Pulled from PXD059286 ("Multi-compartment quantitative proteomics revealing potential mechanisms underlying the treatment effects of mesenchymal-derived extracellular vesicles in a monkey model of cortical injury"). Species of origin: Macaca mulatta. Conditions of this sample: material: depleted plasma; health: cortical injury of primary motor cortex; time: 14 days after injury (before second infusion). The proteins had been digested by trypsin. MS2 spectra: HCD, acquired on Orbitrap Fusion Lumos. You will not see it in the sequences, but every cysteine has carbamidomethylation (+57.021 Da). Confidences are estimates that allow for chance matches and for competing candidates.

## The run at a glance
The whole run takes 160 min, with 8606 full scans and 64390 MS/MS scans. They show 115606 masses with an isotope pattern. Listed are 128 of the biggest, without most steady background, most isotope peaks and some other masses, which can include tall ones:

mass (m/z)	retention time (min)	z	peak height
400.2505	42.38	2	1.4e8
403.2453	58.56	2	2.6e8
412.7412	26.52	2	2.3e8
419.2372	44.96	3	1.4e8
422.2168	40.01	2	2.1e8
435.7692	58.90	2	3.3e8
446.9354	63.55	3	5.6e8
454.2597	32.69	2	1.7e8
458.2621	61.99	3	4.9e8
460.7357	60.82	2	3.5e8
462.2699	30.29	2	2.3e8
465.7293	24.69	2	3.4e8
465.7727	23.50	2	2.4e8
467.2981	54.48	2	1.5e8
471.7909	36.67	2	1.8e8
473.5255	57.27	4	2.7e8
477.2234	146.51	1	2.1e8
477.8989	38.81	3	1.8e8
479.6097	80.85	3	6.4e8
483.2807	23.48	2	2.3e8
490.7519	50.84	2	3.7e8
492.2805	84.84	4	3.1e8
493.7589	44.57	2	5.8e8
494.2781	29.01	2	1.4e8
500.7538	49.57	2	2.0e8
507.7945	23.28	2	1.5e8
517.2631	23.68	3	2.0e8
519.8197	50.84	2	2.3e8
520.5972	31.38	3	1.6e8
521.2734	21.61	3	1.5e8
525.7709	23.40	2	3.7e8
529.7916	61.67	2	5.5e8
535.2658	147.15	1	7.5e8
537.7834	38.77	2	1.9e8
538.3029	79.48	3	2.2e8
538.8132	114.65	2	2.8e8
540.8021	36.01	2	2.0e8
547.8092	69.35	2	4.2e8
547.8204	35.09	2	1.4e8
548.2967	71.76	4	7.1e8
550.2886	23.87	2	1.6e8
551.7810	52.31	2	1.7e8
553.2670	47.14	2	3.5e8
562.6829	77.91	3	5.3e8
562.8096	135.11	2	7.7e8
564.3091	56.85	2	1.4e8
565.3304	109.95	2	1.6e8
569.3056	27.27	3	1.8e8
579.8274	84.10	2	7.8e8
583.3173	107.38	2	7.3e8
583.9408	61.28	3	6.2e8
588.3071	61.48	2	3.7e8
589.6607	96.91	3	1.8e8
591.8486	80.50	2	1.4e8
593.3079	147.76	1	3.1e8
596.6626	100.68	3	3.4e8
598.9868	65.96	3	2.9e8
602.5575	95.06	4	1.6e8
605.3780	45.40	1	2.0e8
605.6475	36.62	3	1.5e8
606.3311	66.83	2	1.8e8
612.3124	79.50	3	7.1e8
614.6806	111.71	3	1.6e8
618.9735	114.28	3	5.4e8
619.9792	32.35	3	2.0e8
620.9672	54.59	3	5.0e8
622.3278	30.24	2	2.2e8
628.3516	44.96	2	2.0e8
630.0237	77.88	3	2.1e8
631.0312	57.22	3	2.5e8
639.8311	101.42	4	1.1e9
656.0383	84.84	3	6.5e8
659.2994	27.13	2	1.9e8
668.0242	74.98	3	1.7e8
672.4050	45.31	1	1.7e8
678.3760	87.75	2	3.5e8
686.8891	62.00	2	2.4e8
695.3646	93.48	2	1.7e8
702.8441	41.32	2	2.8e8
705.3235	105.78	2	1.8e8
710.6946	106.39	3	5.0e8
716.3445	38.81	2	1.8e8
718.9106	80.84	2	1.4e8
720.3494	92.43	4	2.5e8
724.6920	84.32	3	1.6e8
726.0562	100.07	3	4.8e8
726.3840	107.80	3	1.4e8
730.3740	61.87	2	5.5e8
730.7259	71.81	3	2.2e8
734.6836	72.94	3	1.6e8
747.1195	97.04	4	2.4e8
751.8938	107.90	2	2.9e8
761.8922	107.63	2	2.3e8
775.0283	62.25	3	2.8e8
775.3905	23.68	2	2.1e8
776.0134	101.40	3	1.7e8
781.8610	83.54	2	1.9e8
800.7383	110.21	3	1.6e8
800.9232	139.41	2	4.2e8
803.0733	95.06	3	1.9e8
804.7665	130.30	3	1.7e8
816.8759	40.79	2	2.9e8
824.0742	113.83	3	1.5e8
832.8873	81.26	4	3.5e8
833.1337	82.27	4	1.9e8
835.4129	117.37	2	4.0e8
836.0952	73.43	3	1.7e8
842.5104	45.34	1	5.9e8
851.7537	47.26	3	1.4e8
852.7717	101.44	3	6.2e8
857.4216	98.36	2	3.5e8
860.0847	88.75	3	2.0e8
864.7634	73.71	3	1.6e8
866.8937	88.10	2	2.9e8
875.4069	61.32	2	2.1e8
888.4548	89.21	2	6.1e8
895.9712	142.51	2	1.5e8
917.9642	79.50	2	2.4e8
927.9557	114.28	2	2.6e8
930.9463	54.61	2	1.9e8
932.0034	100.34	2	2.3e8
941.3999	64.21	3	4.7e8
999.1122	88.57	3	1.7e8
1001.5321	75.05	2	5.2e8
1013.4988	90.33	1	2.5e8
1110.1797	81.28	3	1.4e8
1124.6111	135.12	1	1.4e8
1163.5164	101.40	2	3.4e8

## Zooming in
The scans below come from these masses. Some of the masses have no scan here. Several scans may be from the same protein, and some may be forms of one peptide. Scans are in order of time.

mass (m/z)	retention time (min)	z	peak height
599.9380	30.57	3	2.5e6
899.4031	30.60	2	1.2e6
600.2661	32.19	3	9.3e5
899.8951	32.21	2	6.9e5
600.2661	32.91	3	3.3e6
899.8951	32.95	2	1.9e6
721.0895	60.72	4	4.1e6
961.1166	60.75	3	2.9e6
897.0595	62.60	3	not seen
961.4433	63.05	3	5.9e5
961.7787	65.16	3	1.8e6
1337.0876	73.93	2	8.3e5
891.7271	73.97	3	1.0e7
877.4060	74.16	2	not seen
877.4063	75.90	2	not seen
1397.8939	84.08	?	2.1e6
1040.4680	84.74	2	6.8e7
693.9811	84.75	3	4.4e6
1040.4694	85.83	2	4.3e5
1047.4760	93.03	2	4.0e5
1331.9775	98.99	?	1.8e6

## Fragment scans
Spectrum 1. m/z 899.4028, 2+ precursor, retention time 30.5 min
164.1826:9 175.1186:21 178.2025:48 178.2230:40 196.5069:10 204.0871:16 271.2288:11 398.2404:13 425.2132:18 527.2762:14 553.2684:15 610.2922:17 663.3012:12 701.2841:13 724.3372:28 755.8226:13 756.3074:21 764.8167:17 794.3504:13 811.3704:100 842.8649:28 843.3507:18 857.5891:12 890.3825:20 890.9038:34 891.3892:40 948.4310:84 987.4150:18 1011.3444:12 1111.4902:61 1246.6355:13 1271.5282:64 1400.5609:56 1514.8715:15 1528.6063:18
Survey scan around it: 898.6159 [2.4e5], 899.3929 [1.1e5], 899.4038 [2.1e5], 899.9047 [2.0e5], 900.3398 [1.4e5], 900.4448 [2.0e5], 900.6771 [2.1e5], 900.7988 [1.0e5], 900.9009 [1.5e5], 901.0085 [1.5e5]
Peptide candidates:
  LGVQECYHSNGQSYR - 99%
Source protein: Apolipoprotein(a) (LPA, P14417)
Peaks accounted for: y1 at 175.1186, b4 at 398.2404, y3 at 425.2132, b5 at 527.2762, y4 at 553.2684, y5 at 610.2922, y6 at 724.3372, y12-NH3^2+ at 756.3074, y12^2+ at 764.8167, y7-NH3 at 794.3504, y7 at 811.3704, y14^2+ at 842.8649, p-H2O^2+ at 890.3825, y8 at 948.4310, y9 at 1111.4902, y10 at 1271.5282, y11 at 1400.5609, y12 at 1528.6063

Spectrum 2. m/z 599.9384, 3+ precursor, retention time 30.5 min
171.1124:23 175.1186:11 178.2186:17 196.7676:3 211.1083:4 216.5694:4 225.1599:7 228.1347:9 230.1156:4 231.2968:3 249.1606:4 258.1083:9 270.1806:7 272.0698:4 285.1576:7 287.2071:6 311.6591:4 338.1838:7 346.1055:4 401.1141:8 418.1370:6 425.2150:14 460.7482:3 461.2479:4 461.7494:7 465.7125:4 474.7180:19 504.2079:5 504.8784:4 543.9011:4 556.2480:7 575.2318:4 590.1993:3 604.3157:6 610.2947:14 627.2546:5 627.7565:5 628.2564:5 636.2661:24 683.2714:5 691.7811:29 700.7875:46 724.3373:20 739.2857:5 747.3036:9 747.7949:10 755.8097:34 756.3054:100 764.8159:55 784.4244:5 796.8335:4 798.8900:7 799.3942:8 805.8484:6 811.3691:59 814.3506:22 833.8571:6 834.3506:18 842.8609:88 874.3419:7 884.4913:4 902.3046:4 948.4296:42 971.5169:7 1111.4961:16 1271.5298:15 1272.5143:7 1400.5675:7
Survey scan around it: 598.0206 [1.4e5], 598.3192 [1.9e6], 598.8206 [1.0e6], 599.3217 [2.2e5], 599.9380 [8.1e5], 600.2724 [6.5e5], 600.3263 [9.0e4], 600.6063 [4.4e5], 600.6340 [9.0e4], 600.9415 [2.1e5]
The same neutral mass as scan 1, in a different charge state and at about the same time. The peaks in common include scan 1's y6, y7, y8, y9, y10, y11, y12^2+ and y14^2+.
Peptide candidates:
  LGVQECYHSNGQSYR - 99%
Source protein: Apolipoprotein(a) (LPA, P14417)
Peaks accounted for: b2 at 171.1124, y1 at 175.1186, internal VQ at 228.1347, internal QE-CO at 230.1156, internal QE at 258.1083, b3 at 270.1806, internal GVQ at 285.1576, y2 at 338.1838, internal QEC at 418.1370, y3 at 425.2150, y8-H2O^2+ at 465.7125, y8^2+ at 474.7180, y9^2+ at 556.2480, internal ECYH at 590.1993, y5 at 610.2947, y10-H2O^2+ at 627.2546, y10-NH3^2+ at 627.7565, y10-NH3^2+ isotope at 628.2564, y10^2+ at 636.2661, y11-H2O^2+ at 691.7811, y11^2+ at 700.7875, y6 at 724.3373, y12-H2O^2+ at 755.8097, y12-NH3^2+ at 756.3054, y12^2+ at 764.8159, y7 at 811.3691, y13^2+ at 814.3506, y14-H2O^2+ at 833.8571, y14-NH3^2+ at 834.3506, y14^2+ at 842.8609, y8 at 948.4296, y9 at 1111.4961, y10 at 1271.5298, y11 at 1400.5675

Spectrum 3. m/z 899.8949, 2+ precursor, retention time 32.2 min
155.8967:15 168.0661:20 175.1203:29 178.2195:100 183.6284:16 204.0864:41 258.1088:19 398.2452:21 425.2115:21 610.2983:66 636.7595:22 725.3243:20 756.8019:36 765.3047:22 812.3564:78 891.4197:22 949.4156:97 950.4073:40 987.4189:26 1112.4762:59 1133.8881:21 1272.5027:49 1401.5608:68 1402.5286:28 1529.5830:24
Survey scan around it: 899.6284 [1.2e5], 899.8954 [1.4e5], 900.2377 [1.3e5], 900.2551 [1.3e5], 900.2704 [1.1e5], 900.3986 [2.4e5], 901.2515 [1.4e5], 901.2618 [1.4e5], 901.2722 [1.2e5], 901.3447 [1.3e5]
Relative to scan 2, this peptide measures about 0.98 Da heavier. Shared peaks include scan 2's y1, y3 and y5. Moved by the same mass: scan 2's y6 to 725.3243, y7 to 812.3564, y8 to 949.4156, y9 to 1112.4762, y10 to 1272.5027.
Peptide candidates:
  LGVQECYHSN(deam)GQSYR - 99%
Source protein: Apolipoprotein(a) (LPA, P14417)
Peaks accounted for: y1 at 175.1203, internal QE at 258.1088, b4 at 398.2452, y3 at 425.2115, y5 at 610.2983, y10^2+ at 636.7595, y6 at 725.3243, y12-NH3^2+ at 756.8019, y12^2+ at 765.3047, y7 at 812.3564, y8 at 949.4156, b8 at 987.4189, y9 at 1112.4762, y10 at 1272.5027, y11 at 1401.5608, y12 at 1529.5830

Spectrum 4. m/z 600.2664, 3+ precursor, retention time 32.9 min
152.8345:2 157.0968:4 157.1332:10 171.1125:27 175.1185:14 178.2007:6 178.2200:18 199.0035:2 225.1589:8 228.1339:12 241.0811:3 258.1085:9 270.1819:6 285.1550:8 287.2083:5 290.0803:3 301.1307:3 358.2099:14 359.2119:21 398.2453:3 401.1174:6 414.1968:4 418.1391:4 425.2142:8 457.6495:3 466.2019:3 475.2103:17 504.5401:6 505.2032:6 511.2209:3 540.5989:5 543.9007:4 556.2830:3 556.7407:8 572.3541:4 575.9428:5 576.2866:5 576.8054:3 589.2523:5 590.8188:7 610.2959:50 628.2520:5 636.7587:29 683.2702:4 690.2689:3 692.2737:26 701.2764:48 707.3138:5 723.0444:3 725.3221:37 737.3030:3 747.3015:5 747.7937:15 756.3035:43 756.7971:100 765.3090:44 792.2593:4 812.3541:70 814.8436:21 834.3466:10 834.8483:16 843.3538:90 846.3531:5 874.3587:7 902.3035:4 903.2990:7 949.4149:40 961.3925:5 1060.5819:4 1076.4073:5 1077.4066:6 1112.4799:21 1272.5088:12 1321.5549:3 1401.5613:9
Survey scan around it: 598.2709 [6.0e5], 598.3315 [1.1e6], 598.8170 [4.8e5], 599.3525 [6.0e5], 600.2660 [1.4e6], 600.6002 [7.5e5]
Same neutral mass as scan 3, in a different charge state. Shared peaks include that scan's y6, y7, y8, y9, y10, y10^2+, y11 and y12^2+.
Peptide candidates:
  LGVQECYHSN(deam)GQSYR - 99%
Source protein: Apolipoprotein(a) (LPA, P14417)
Peaks accounted for: internal GV at 157.0968, b2 at 171.1125, y1 at 175.1185, internal VQ at 228.1339, internal QE at 258.1085, b3 at 270.1819, internal GVQ at 285.1550, internal EC at 290.0803, internal YH at 301.1307, b4 at 398.2453, internal GVQE at 414.1968, internal QEC at 418.1391, y3 at 425.2142, y8-H2O^2+ at 466.2019, y8^2+ at 475.2103, y9^2+ at 556.7407, y5 at 610.2959, y10^2+ at 636.7587, y11-H2O^2+ at 692.2737, y11^2+ at 701.2764, y6-H2O at 707.3138, y6 at 725.3221, y12-H2O^2+ at 756.3035, y12-NH3^2+ at 756.7971, y12^2+ at 765.3090, y7 at 812.3541, y13^2+ at 814.8436, y14-H2O^2+ at 834.3466, y14-NH3^2+ at 834.8483, y14^2+ at 843.3538, y8 at 949.4149, y9 at 1112.4799, y10 at 1272.5088, y11 at 1401.5613

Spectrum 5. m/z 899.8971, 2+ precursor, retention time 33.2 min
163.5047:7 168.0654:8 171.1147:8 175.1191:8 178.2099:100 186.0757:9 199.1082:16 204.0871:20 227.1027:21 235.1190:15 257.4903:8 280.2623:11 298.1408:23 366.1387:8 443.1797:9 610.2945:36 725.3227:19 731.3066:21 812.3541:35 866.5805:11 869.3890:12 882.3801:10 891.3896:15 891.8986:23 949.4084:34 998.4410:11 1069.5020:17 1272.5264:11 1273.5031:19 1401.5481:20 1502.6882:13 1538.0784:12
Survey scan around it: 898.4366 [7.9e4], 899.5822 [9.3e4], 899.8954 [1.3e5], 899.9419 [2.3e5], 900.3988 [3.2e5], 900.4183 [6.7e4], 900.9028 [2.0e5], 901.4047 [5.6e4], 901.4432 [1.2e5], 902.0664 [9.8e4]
Same neutral mass as scan 4, in a different charge state and at about the same time. Recurring here: that scan's b2, y1, y5, y6, y7, y8 and y11.
Peptide candidates:
  LGVQECYHSN(deam)GQSYR - 99%
Source protein: Apolipoprotein(a) (LPA, P14417)
Peaks accounted for: b2 at 171.1147, y1 at 175.1191, y5 at 610.2945, y6 at 725.3227, b13^2+ at 731.3066, y7 at 812.3541, p-NH3^2+ at 891.3896, p-NH3^2+ isotope at 891.8986, y8 at 949.4084, y11 at 1401.5481

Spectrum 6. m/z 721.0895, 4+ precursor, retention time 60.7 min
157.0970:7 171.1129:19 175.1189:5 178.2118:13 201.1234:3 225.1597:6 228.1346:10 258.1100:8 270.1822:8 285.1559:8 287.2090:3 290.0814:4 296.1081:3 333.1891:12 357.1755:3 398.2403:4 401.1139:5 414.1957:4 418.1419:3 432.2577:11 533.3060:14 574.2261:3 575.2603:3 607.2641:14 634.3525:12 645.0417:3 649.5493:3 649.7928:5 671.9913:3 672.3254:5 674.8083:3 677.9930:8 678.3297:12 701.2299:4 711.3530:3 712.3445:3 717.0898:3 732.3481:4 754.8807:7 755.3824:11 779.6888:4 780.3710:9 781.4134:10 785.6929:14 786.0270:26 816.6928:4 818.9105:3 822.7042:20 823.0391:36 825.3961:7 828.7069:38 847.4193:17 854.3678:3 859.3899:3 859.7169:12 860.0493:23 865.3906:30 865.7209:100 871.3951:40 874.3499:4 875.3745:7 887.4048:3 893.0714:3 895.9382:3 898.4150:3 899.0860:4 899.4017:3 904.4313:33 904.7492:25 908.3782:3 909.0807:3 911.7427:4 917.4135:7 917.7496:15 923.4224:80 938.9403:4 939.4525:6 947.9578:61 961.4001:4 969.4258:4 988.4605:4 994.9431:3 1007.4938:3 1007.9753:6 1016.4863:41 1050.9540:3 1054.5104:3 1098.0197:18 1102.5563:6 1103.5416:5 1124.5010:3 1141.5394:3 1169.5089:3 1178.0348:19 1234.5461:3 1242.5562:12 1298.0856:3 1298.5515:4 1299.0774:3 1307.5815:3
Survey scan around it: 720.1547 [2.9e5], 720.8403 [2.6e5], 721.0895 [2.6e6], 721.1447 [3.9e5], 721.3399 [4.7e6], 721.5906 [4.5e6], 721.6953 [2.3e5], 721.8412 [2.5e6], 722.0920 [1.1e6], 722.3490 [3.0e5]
Against scan 2, the neutral mass is about 1083.54 Da heavier. The peaks in common include scan 2's b2, b3 and y1. Shifted by that mass, divided by the ion's charge: that scan's y8^2+ to 1016.4863 (y18^2+ here), y9^2+ to 1098.0197 (y19^2+ here), y10^2+ to 1178.0348 (y20^2+ here), y11^2+ to 1242.5562 (y21^2+ here).
Peptide candidates:
  LGVQECYHSNGQSYRGTYFTTVTGR - 99%
Source protein: Apolipoprotein(a) (LPA, P14417)
Peaks accounted for: internal GV at 157.0970, b2 at 171.1129, y1 at 175.1189, internal TV at 201.1234, internal VQ at 228.1346, internal QE at 258.1100, b3 at 270.1822, internal GVQ at 285.1559, internal EC at 290.0814, y3 at 333.1891, internal VQE at 357.1755, b4 at 398.2403, internal QEC at 418.1419, y4 at 432.2577, y5 at 533.3060, y6 at 634.3525, y18^3+ at 677.9930, y18^3+ isotope at 678.3297, y19^3+ at 732.3481, y13^2+ at 754.8807, y13^2+ isotope at 755.3824, y20^3+ at 785.6929, y20^3+ isotope at 786.0270, y14^2+ at 818.9105, y21^3+ at 828.7069, y15^2+ at 847.4193, y22^3+ at 871.3951, y24^3+ at 923.4224, y17-NH3^2+ at 939.4525, y17^2+ at 947.9578, b17^2+ at 969.4258, y18-NH3^2+ at 1007.9753, y18^2+ at 1016.4863, y19^2+ at 1098.0197, y10 at 1102.5563, b19^2+ at 1124.5010, y20^2+ at 1178.0348, y21^2+ at 1242.5562

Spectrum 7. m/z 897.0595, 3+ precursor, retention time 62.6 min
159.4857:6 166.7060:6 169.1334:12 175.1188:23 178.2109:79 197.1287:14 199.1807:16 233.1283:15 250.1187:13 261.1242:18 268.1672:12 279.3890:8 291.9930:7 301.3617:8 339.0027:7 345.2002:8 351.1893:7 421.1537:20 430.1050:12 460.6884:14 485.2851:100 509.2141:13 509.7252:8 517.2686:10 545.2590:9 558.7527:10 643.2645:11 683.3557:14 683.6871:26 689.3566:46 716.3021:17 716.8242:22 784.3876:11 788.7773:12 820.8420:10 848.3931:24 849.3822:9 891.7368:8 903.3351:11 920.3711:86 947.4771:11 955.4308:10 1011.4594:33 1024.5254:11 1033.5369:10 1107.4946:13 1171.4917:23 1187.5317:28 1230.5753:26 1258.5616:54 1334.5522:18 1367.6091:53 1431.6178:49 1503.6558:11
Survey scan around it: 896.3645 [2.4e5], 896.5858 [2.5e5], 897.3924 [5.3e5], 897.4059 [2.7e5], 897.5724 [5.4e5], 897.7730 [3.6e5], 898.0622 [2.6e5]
Peptide candidates:
  NYCRNPDPVAAPYCYTM(ox)DPNVR - 99%
Source protein: Apolipoprotein(a) (LPA, P14417)
Peaks accounted for: internal PV-CO at 169.1334, y1 at 175.1188, internal PV at 197.1287, internal PY-CO at 233.1283, a2 at 250.1187, internal PY at 261.1242, internal PVA at 268.1672, internal PYC at 421.1537, b7^2+ at 460.6884, y4 at 485.2851, b8^2+ at 509.2141, b9^2+ at 558.7527, y11^2+ at 716.3021, y7 at 848.3931, b7-NH3 at 903.3351, b7 at 920.3711, y8 at 1011.4594, y9-CH4SO at 1107.4946, y9 at 1171.4917, b10 at 1187.5317, a11 at 1230.5753, b11 at 1258.5616, y10 at 1334.5522, y11-CH4SO at 1367.6091, y11 at 1431.6178

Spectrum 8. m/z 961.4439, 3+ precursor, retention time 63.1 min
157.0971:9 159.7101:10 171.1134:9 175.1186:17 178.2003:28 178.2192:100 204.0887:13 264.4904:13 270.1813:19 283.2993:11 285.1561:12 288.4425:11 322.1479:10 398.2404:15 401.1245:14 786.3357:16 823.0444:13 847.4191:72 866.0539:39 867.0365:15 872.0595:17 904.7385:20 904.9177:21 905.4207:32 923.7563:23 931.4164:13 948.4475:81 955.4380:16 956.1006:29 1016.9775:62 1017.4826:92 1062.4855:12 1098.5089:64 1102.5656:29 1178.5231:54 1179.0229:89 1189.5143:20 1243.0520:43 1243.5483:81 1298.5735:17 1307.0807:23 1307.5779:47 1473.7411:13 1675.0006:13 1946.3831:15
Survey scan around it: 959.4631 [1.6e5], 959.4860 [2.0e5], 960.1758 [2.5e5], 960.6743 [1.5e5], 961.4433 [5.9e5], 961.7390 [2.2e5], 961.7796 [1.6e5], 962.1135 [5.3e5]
Against scan 6, this peptide measures about 0.98 Da heavier. The peaks in common include scan 6's b2, b3, b4, y1, y10 and y15^2+. Moved by the same mass, divided by the ion's charge: scan 6's y17^2+ to 948.4475, y18^2+ to 1016.9775, y19^2+ to 1098.5089, y20^2+ to 1178.5231, y21^2+ to 1243.0520.
Peptide candidates:
  LGVQECYHSN(deam)GQSYRGTYFTTVTGR - 90%
Source protein: Apolipoprotein(a) (LPA, P14417)
Peaks accounted for: internal GV at 157.0971, b2 at 171.1134, y1 at 175.1186, b3 at 270.1813, internal GVQ at 285.1561, b4 at 398.2404, y15^2+ at 847.4191, y23^3+ at 904.7385, y17^2+ at 948.4475, p-H2O^3+ at 955.4380, y18^2+ at 1016.9775, y18^2+ isotope at 1017.4826, y19^2+ at 1098.5089, y10 at 1102.5656, y20^2+ at 1178.5231, y20^2+ isotope at 1179.0229, y21^2+ at 1243.0520, y21^2+ isotope at 1243.5483, y22-NH3^2+ at 1298.5735, y22^2+ at 1307.0807, y22^2+ isotope at 1307.5779

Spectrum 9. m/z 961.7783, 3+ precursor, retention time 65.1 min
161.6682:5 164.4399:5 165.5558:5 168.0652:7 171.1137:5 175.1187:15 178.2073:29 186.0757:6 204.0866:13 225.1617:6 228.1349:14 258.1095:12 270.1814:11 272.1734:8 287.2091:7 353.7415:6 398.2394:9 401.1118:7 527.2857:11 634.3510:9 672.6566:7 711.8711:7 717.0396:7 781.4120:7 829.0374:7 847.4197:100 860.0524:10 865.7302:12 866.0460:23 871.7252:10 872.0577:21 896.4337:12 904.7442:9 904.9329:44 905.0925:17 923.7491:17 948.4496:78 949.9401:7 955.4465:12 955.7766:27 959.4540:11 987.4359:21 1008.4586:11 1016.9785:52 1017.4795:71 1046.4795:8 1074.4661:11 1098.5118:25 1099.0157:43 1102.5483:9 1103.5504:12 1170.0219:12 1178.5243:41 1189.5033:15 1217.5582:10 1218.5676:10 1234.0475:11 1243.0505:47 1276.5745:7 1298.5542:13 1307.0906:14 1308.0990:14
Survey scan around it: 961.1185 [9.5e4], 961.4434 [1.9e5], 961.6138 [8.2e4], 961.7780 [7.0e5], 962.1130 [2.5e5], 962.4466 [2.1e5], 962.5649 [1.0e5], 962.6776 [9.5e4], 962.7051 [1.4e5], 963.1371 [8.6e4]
Peptide candidates:
  LGVQECYHSN(deam)GQSYRGTYFTTVTGR selected as M+1 - 90%
Source protein: Apolipoprotein(a) (LPA, P14417)
Peaks accounted for: b2 at 171.1137, y1 at 175.1187, internal VQ at 228.1349, internal QE at 258.1095, b3 at 270.1814, b4 at 398.2394, b5 at 527.2857, y6 at 634.3510, y7 at 781.4120, y15^2+ at 847.4197, y22^3+ at 871.7252, y22^3+ isotope at 872.0577, y16-NH3^2+ at 896.4337, y23^3+ at 904.7442, y16^2+ at 904.9329, y24^3+ at 923.7491, y17^2+ at 948.4496, p-H2O^3+ at 955.4465, p-NH3^3+ at 955.7766, b8 at 987.4359, y18-NH3^2+ at 1008.4586, y18^2+ at 1016.9785, y18^2+ isotope at 1017.4795, a9 at 1046.4795, b9 at 1074.4661, y19^2+ at 1098.5118, y19^2+ isotope at 1099.0157, y10 at 1102.5483, y10 isotope at 1103.5504, y20-NH3^2+ at 1170.0219, y20^2+ at 1178.5243, b10 at 1189.5033, y21-H2O^2+ at 1234.0475, y21^2+ at 1243.0505, y22-NH3^2+ at 1298.5542, y22^2+ at 1307.0906

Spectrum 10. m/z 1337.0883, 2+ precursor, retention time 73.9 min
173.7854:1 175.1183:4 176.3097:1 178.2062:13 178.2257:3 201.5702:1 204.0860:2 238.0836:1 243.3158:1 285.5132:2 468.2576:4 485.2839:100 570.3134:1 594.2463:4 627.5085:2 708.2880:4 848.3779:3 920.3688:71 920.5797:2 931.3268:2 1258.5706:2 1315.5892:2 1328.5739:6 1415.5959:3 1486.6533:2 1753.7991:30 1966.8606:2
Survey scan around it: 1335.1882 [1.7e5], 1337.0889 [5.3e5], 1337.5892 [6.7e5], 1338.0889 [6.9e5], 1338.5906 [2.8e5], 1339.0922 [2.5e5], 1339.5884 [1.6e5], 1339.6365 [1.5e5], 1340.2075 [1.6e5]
Compared with scan 7, this peptide measures about 15.99 Da lighter. Recurring here: that scan's b7, b11, y1 and y4. Shifted by that mass: scan 7's y11 to 1415.5959.
Peptide candidates:
  NYCRNPDPVAAPYCYTMDPNVR - 90%
Source protein: Apolipoprotein(a) (LPA, P14417)
Peaks accounted for: y1 at 175.1183, y4-NH3 at 468.2576, y4 at 485.2839, b4 at 594.2463, b5 at 708.2880, b7 at 920.3688, b11 at 1258.5706, p-NH3^2+ at 1328.5739, y11 at 1415.5959, y12 at 1486.6533, y15 at 1753.7991

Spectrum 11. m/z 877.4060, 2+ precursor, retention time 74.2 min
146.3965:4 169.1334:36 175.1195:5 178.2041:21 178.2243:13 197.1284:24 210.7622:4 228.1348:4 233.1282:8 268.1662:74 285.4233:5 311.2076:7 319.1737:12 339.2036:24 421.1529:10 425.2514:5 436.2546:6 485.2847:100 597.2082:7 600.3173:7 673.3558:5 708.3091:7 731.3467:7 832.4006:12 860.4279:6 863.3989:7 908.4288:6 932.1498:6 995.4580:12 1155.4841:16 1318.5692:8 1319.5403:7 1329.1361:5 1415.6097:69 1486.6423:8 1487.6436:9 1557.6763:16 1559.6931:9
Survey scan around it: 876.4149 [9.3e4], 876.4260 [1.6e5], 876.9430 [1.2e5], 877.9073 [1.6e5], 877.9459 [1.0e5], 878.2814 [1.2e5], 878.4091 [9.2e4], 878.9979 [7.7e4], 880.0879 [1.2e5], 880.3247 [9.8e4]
Against scan 10, this peptide measures about 919.36 Da lighter. The peaks in common include that scan's y1, y4, y11 and y12. Shifted by that mass: that scan's b11 to 339.2036 (b4 here).
Peptide candidates:
  PVAAPYCYTMDPNVR - 99%
Source protein: Apolipoprotein(a) (LPA, P14417)
Peaks accounted for: a2 at 169.1334, y1 at 175.1195, b2 at 197.1284, b3 at 268.1662, a4 at 311.2076, b4 at 339.2036, internal PYC at 421.1529, b5 at 436.2546, y4 at 485.2847, y5 at 600.3173, y11^2+ at 708.3091, y6 at 731.3467, y7 at 832.4006, y8 at 995.4580, y9 at 1155.4841, y10 at 1318.5692, y11 at 1415.6097, y12 at 1486.6423, y12 isotope at 1487.6436, y13 at 1557.6763

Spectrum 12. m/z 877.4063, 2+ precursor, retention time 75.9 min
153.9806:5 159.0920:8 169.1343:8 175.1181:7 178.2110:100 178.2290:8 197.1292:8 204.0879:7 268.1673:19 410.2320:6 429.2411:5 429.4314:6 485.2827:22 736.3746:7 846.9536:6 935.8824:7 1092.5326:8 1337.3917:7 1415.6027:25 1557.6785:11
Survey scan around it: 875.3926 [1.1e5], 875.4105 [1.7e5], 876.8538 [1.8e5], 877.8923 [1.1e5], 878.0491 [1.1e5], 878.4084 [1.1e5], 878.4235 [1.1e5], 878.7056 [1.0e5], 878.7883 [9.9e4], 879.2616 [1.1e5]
The same precursor as scan 11, but 2 min later. Recurring here: that scan's b2, b3, y1, y4, y11 and y13.
Peptide candidates:
  PVAAPYCYTMDPNVR - 90%
Source protein: Apolipoprotein(a) (LPA, P14417)
Peaks accounted for: a2 at 169.1343, y1 at 175.1181, b2 at 197.1292, b3 at 268.1673, y4 at 485.2827, y11 at 1415.6027, y13 at 1557.6785

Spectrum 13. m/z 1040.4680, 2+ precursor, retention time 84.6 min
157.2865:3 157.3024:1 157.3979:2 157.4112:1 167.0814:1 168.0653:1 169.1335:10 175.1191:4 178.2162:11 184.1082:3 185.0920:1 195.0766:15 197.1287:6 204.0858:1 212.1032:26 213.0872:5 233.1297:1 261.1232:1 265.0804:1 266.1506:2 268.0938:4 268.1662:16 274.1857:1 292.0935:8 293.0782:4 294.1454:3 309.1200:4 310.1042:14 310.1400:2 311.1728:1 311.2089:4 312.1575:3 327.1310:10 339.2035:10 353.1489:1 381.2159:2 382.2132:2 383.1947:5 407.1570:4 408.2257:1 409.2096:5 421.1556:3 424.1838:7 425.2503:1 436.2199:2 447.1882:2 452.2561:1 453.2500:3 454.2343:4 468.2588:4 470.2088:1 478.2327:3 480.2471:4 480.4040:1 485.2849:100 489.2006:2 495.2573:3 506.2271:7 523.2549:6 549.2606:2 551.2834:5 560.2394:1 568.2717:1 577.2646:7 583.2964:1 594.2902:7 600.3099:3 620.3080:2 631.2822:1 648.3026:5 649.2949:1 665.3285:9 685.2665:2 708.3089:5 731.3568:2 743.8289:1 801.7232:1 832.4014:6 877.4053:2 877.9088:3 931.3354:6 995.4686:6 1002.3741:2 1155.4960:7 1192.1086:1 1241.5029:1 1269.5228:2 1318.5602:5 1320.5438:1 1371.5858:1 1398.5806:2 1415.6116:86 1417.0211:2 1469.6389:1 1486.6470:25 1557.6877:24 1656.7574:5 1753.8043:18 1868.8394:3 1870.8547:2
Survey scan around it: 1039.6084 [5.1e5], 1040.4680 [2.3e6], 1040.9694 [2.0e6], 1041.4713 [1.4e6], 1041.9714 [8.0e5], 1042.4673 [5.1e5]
Against scan 12, the neutral mass is about 326.12 Da heavier. The peaks in common include scan 12's y1, y4, y11 and y13. Moved by the same mass: scan 12's b2 to 523.2549 (b5 here), b3 to 594.2902 (b6 here).
Peptide candidates:
  NPDPVAAPYCYTMDPNVR - 99%
Source protein: Apolipoprotein(a) (LPA, P14417)
Peaks accounted for: internal PV-CO at 169.1335, y1 at 175.1191, a2 at 184.1082, internal PD-CO at 185.0920, b2-NH3 at 195.0766, internal PV at 197.1287, b2 at 212.1032, internal PD at 213.0872, internal PY-CO at 233.1297, internal PY at 261.1232, internal PVA at 268.1662, y2 at 274.1857, b3-H2O at 309.1200, b3-NH3 at 310.1042, internal PDP at 310.1400, internal PNV at 311.1728, internal DPV at 312.1575, b3 at 327.1310, internal PVAA at 339.2035, internal DPVA at 383.1947, b4-NH3 at 407.1570, internal PDPV at 409.2096, internal PYC at 421.1556, b4 at 424.1838, y4-NH3 at 468.2588, internal PDPVA at 480.2471, y4 at 485.2849, a5 at 495.2573, b5-NH3 at 506.2271, b5 at 523.2549, internal PDPVAA at 551.2834, b6-NH3 at 577.2646, b6 at 594.2902, y5 at 600.3099, b7-NH3 at 648.3026, b7 at 665.3285, internal PYCYT at 685.2665, y11^2+ at 708.3089, y6 at 731.3568, y12^2+ at 743.8289, y7 at 832.4014, y15^2+ at 877.4053, y15^2+ isotope at 877.9088, y8 at 995.4686, y9 at 1155.4960, y10 at 1318.5602, y11-NH3 at 1398.5806, y11 at 1415.6116, y12 at 1486.6470, y13 at 1557.6877, y14 at 1656.7574, y15 at 1753.8043, y16 at 1868.8394

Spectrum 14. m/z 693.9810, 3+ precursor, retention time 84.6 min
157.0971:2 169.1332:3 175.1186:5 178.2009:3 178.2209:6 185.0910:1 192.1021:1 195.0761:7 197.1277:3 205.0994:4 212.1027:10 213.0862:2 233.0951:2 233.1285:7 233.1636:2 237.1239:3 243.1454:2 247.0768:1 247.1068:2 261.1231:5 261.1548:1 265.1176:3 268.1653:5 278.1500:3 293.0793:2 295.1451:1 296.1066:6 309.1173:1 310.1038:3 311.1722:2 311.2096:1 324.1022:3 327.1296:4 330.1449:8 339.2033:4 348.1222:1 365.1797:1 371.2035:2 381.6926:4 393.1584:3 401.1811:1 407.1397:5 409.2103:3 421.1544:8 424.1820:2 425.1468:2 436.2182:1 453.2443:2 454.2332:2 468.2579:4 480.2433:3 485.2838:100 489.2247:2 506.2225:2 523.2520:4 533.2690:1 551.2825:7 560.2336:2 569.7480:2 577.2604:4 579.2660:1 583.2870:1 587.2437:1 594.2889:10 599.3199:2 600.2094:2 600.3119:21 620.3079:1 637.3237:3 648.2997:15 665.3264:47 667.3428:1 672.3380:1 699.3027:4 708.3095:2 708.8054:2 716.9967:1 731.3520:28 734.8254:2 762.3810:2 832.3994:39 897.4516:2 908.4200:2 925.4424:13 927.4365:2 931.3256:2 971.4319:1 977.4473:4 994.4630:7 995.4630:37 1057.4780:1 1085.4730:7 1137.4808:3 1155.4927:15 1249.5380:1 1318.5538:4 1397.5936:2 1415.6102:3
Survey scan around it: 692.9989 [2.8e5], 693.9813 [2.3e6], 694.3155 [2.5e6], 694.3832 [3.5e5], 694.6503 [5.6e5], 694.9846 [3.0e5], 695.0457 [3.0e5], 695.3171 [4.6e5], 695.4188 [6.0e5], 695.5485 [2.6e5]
The same neutral mass as scan 13, in a different charge state and at about the same time. The peaks in common include scan 13's y5, y6, y7, y8, y9, y10, y11 and y11^2+.
Peptide candidates:
  NPDPVAAPYCYTMDPNVR - 99%
Source protein: Apolipoprotein(a) (LPA, P14417)
Peaks accounted for: internal PV-CO at 169.1332, y1 at 175.1186, internal PD-CO at 185.0910, b2-NH3 at 195.0761, internal PV at 197.1277, internal TM-CO at 205.0994, b2 at 212.1027, internal PD at 213.0862, internal TM at 233.0951, internal PY-CO at 233.1285, internal YT-CO at 237.1239, y4^2+ at 243.1454, internal MD at 247.0768, internal YT-H2O at 247.1068, internal PY at 261.1231, internal YT at 265.1176, internal PVA at 268.1653, internal YC-CO at 296.1066, b3-H2O at 309.1173, b3-NH3 at 310.1038, internal PNV at 311.1722, internal YC at 324.1022, b3 at 327.1296, internal PVAA at 339.2033, internal TMD at 348.1222, y3-NH3 at 371.2035, internal CYT-H2O at 407.1397, internal PDPV at 409.2103, internal PYC at 421.1544, b4 at 424.1820, internal CYT at 425.1468, y4-NH3 at 468.2579, internal PDPVA at 480.2433, y4 at 485.2838, y8-H2O^2+ at 489.2247, b5-NH3 at 506.2225, b5 at 523.2520, internal PDPVAA at 551.2825, b6-NH3 at 577.2604, y5-NH3 at 583.2870, b6 at 594.2889, internal PVAAPY at 599.3199, y5 at 600.3119, b7-NH3 at 648.2997, b7 at 665.3264, y11-H2O^2+ at 699.3027, y11^2+ at 708.3095, y11^2+ isotope at 708.8054, y6 at 731.3520, y12-H2O^2+ at 734.8254, b8 at 762.3810, y7 at 832.3994, a9 at 897.4516, b9-NH3 at 908.4200, b9 at 925.4424, y8-H2O at 977.4473, y8 at 995.4630, a10 at 1057.4780, b10 at 1085.4730, y9-H2O at 1137.4808, y9 at 1155.4927, y10 at 1318.5538, y11-H2O at 1397.5936, y11 at 1415.6102

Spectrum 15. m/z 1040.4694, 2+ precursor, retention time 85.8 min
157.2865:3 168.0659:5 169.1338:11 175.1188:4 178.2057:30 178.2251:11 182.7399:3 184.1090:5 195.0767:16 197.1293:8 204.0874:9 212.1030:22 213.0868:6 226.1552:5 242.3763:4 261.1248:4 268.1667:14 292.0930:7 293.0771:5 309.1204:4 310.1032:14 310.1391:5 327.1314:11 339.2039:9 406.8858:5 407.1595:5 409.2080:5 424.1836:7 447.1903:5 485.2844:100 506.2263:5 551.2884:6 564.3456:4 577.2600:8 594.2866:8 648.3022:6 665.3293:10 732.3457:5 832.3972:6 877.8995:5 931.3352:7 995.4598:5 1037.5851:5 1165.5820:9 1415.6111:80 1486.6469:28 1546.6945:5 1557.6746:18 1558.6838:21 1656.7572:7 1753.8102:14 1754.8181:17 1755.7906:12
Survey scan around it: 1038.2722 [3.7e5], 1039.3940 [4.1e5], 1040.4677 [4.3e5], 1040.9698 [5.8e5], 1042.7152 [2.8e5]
The same precursor as scan 13. Shared peaks include that scan's y4, y7, y8, y11, y12, y13, y14 and y15.
Peptide candidates:
  NPDPVAAPYCYTMDPNVR - 99%
Source protein: Apolipoprotein(a) (LPA, P14417)
Peaks accounted for: internal PV-CO at 169.1338, y1 at 175.1188, a2 at 184.1090, b2-NH3 at 195.0767, internal PV at 197.1293, b2 at 212.1030, internal PD at 213.0868, internal PY at 261.1248, internal PVA at 268.1667, b3-H2O at 309.1204, b3-NH3 at 310.1032, internal PDP at 310.1391, b3 at 327.1314, internal PVAA at 339.2039, b4-NH3 at 407.1595, internal PDPV at 409.2080, b4 at 424.1836, y4 at 485.2844, b5-NH3 at 506.2263, b6-NH3 at 577.2600, b6 at 594.2866, b7-NH3 at 648.3022, b7 at 665.3293, y7 at 832.3972, y8 at 995.4598, y11 at 1415.6111, y12 at 1486.6469, y13 at 1557.6746, y13 isotope at 1558.6838, y14 at 1656.7572, y15 at 1753.8102, y15 isotope at 1754.8181

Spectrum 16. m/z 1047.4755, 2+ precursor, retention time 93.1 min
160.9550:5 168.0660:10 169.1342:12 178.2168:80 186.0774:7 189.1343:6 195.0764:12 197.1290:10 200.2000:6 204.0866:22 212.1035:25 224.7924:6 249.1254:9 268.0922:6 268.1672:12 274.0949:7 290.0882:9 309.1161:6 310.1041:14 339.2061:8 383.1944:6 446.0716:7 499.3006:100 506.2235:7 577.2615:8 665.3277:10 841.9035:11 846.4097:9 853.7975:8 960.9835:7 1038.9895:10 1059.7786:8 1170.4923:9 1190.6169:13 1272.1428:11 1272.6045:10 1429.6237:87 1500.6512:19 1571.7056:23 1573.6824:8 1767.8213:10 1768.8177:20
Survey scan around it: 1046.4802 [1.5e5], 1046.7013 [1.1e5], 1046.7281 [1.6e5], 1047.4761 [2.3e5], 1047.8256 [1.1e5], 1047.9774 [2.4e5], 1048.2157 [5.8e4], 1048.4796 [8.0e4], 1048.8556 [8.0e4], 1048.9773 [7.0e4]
Peptide candidates:
  NPDPVAAPYCYTMDPNVR(me) - 40%
Source protein: Apolipoprotein(a) (LPA, P14417), if the peptide is right
Peaks accounted for: internal PV-CO at 169.1342, y1 at 189.1343, b2-NH3 at 195.0764, internal PV at 197.1290, b2 at 212.1035, internal PVA at 268.1672, b3-H2O at 309.1161, b3-NH3 at 310.1041, internal PVAA at 339.2061, internal DPVA at 383.1944, y4 at 499.3006, b5-NH3 at 506.2235, b6-NH3 at 577.2615, b7 at 665.3277, y7 at 846.4097, y11 at 1429.6237, y12 at 1500.6512, y13 at 1571.7056, y15 at 1767.8213, y15 isotope at 1768.8177

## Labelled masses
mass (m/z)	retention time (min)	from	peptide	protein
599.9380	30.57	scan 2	LGVQECYHSNGQSYR	LPA
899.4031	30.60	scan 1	LGVQECYHSNGQSYR	LPA
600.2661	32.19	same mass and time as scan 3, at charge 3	LGVQECYHSN(deam)GQSYR	LPA
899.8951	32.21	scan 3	LGVQECYHSN(deam)GQSYR	LPA
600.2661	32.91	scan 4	LGVQECYHSN(deam)GQSYR	LPA
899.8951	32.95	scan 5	LGVQECYHSN(deam)GQSYR	LPA
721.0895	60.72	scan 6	LGVQECYHSNGQSYRGTYFTTVTGR	LPA
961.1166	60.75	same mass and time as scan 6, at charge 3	LGVQECYHSNGQSYRGTYFTTVTGR	LPA
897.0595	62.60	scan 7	NYCRNPDPVAAPYCYTM(ox)DPNVR	LPA
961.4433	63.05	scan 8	LGVQECYHSN(deam)GQSYRGTYFTTVTGR	LPA
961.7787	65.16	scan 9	LGVQECYHSN(deam)GQSYRGTYFTTVTGR selected as M+1	LPA
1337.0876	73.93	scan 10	NYCRNPDPVAAPYCYTMDPNVR	LPA
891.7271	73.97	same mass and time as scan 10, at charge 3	NYCRNPDPVAAPYCYTMDPNVR	LPA
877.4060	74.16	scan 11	PVAAPYCYTMDPNVR	LPA
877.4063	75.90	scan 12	PVAAPYCYTMDPNVR	LPA
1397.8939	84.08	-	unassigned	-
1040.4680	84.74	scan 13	NPDPVAAPYCYTMDPNVR	LPA
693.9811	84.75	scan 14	NPDPVAAPYCYTMDPNVR	LPA
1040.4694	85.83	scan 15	NPDPVAAPYCYTMDPNVR	LPA
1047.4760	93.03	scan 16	NPDPVAAPYCYTMDPNVR(me) (only a guess)	LPA, if the peptide is right
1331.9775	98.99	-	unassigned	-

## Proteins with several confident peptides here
- Scans 1, 2, 3, 4, 5, 6, 7, 8, 9, 10, 11, 12, 13, 14 and 15: 5 peptides of Apolipoprotein(a) (LPA, P14417). These scans cover residues 97-118 and 387-411 of its 1420 residues. Scan 16 may belong here too.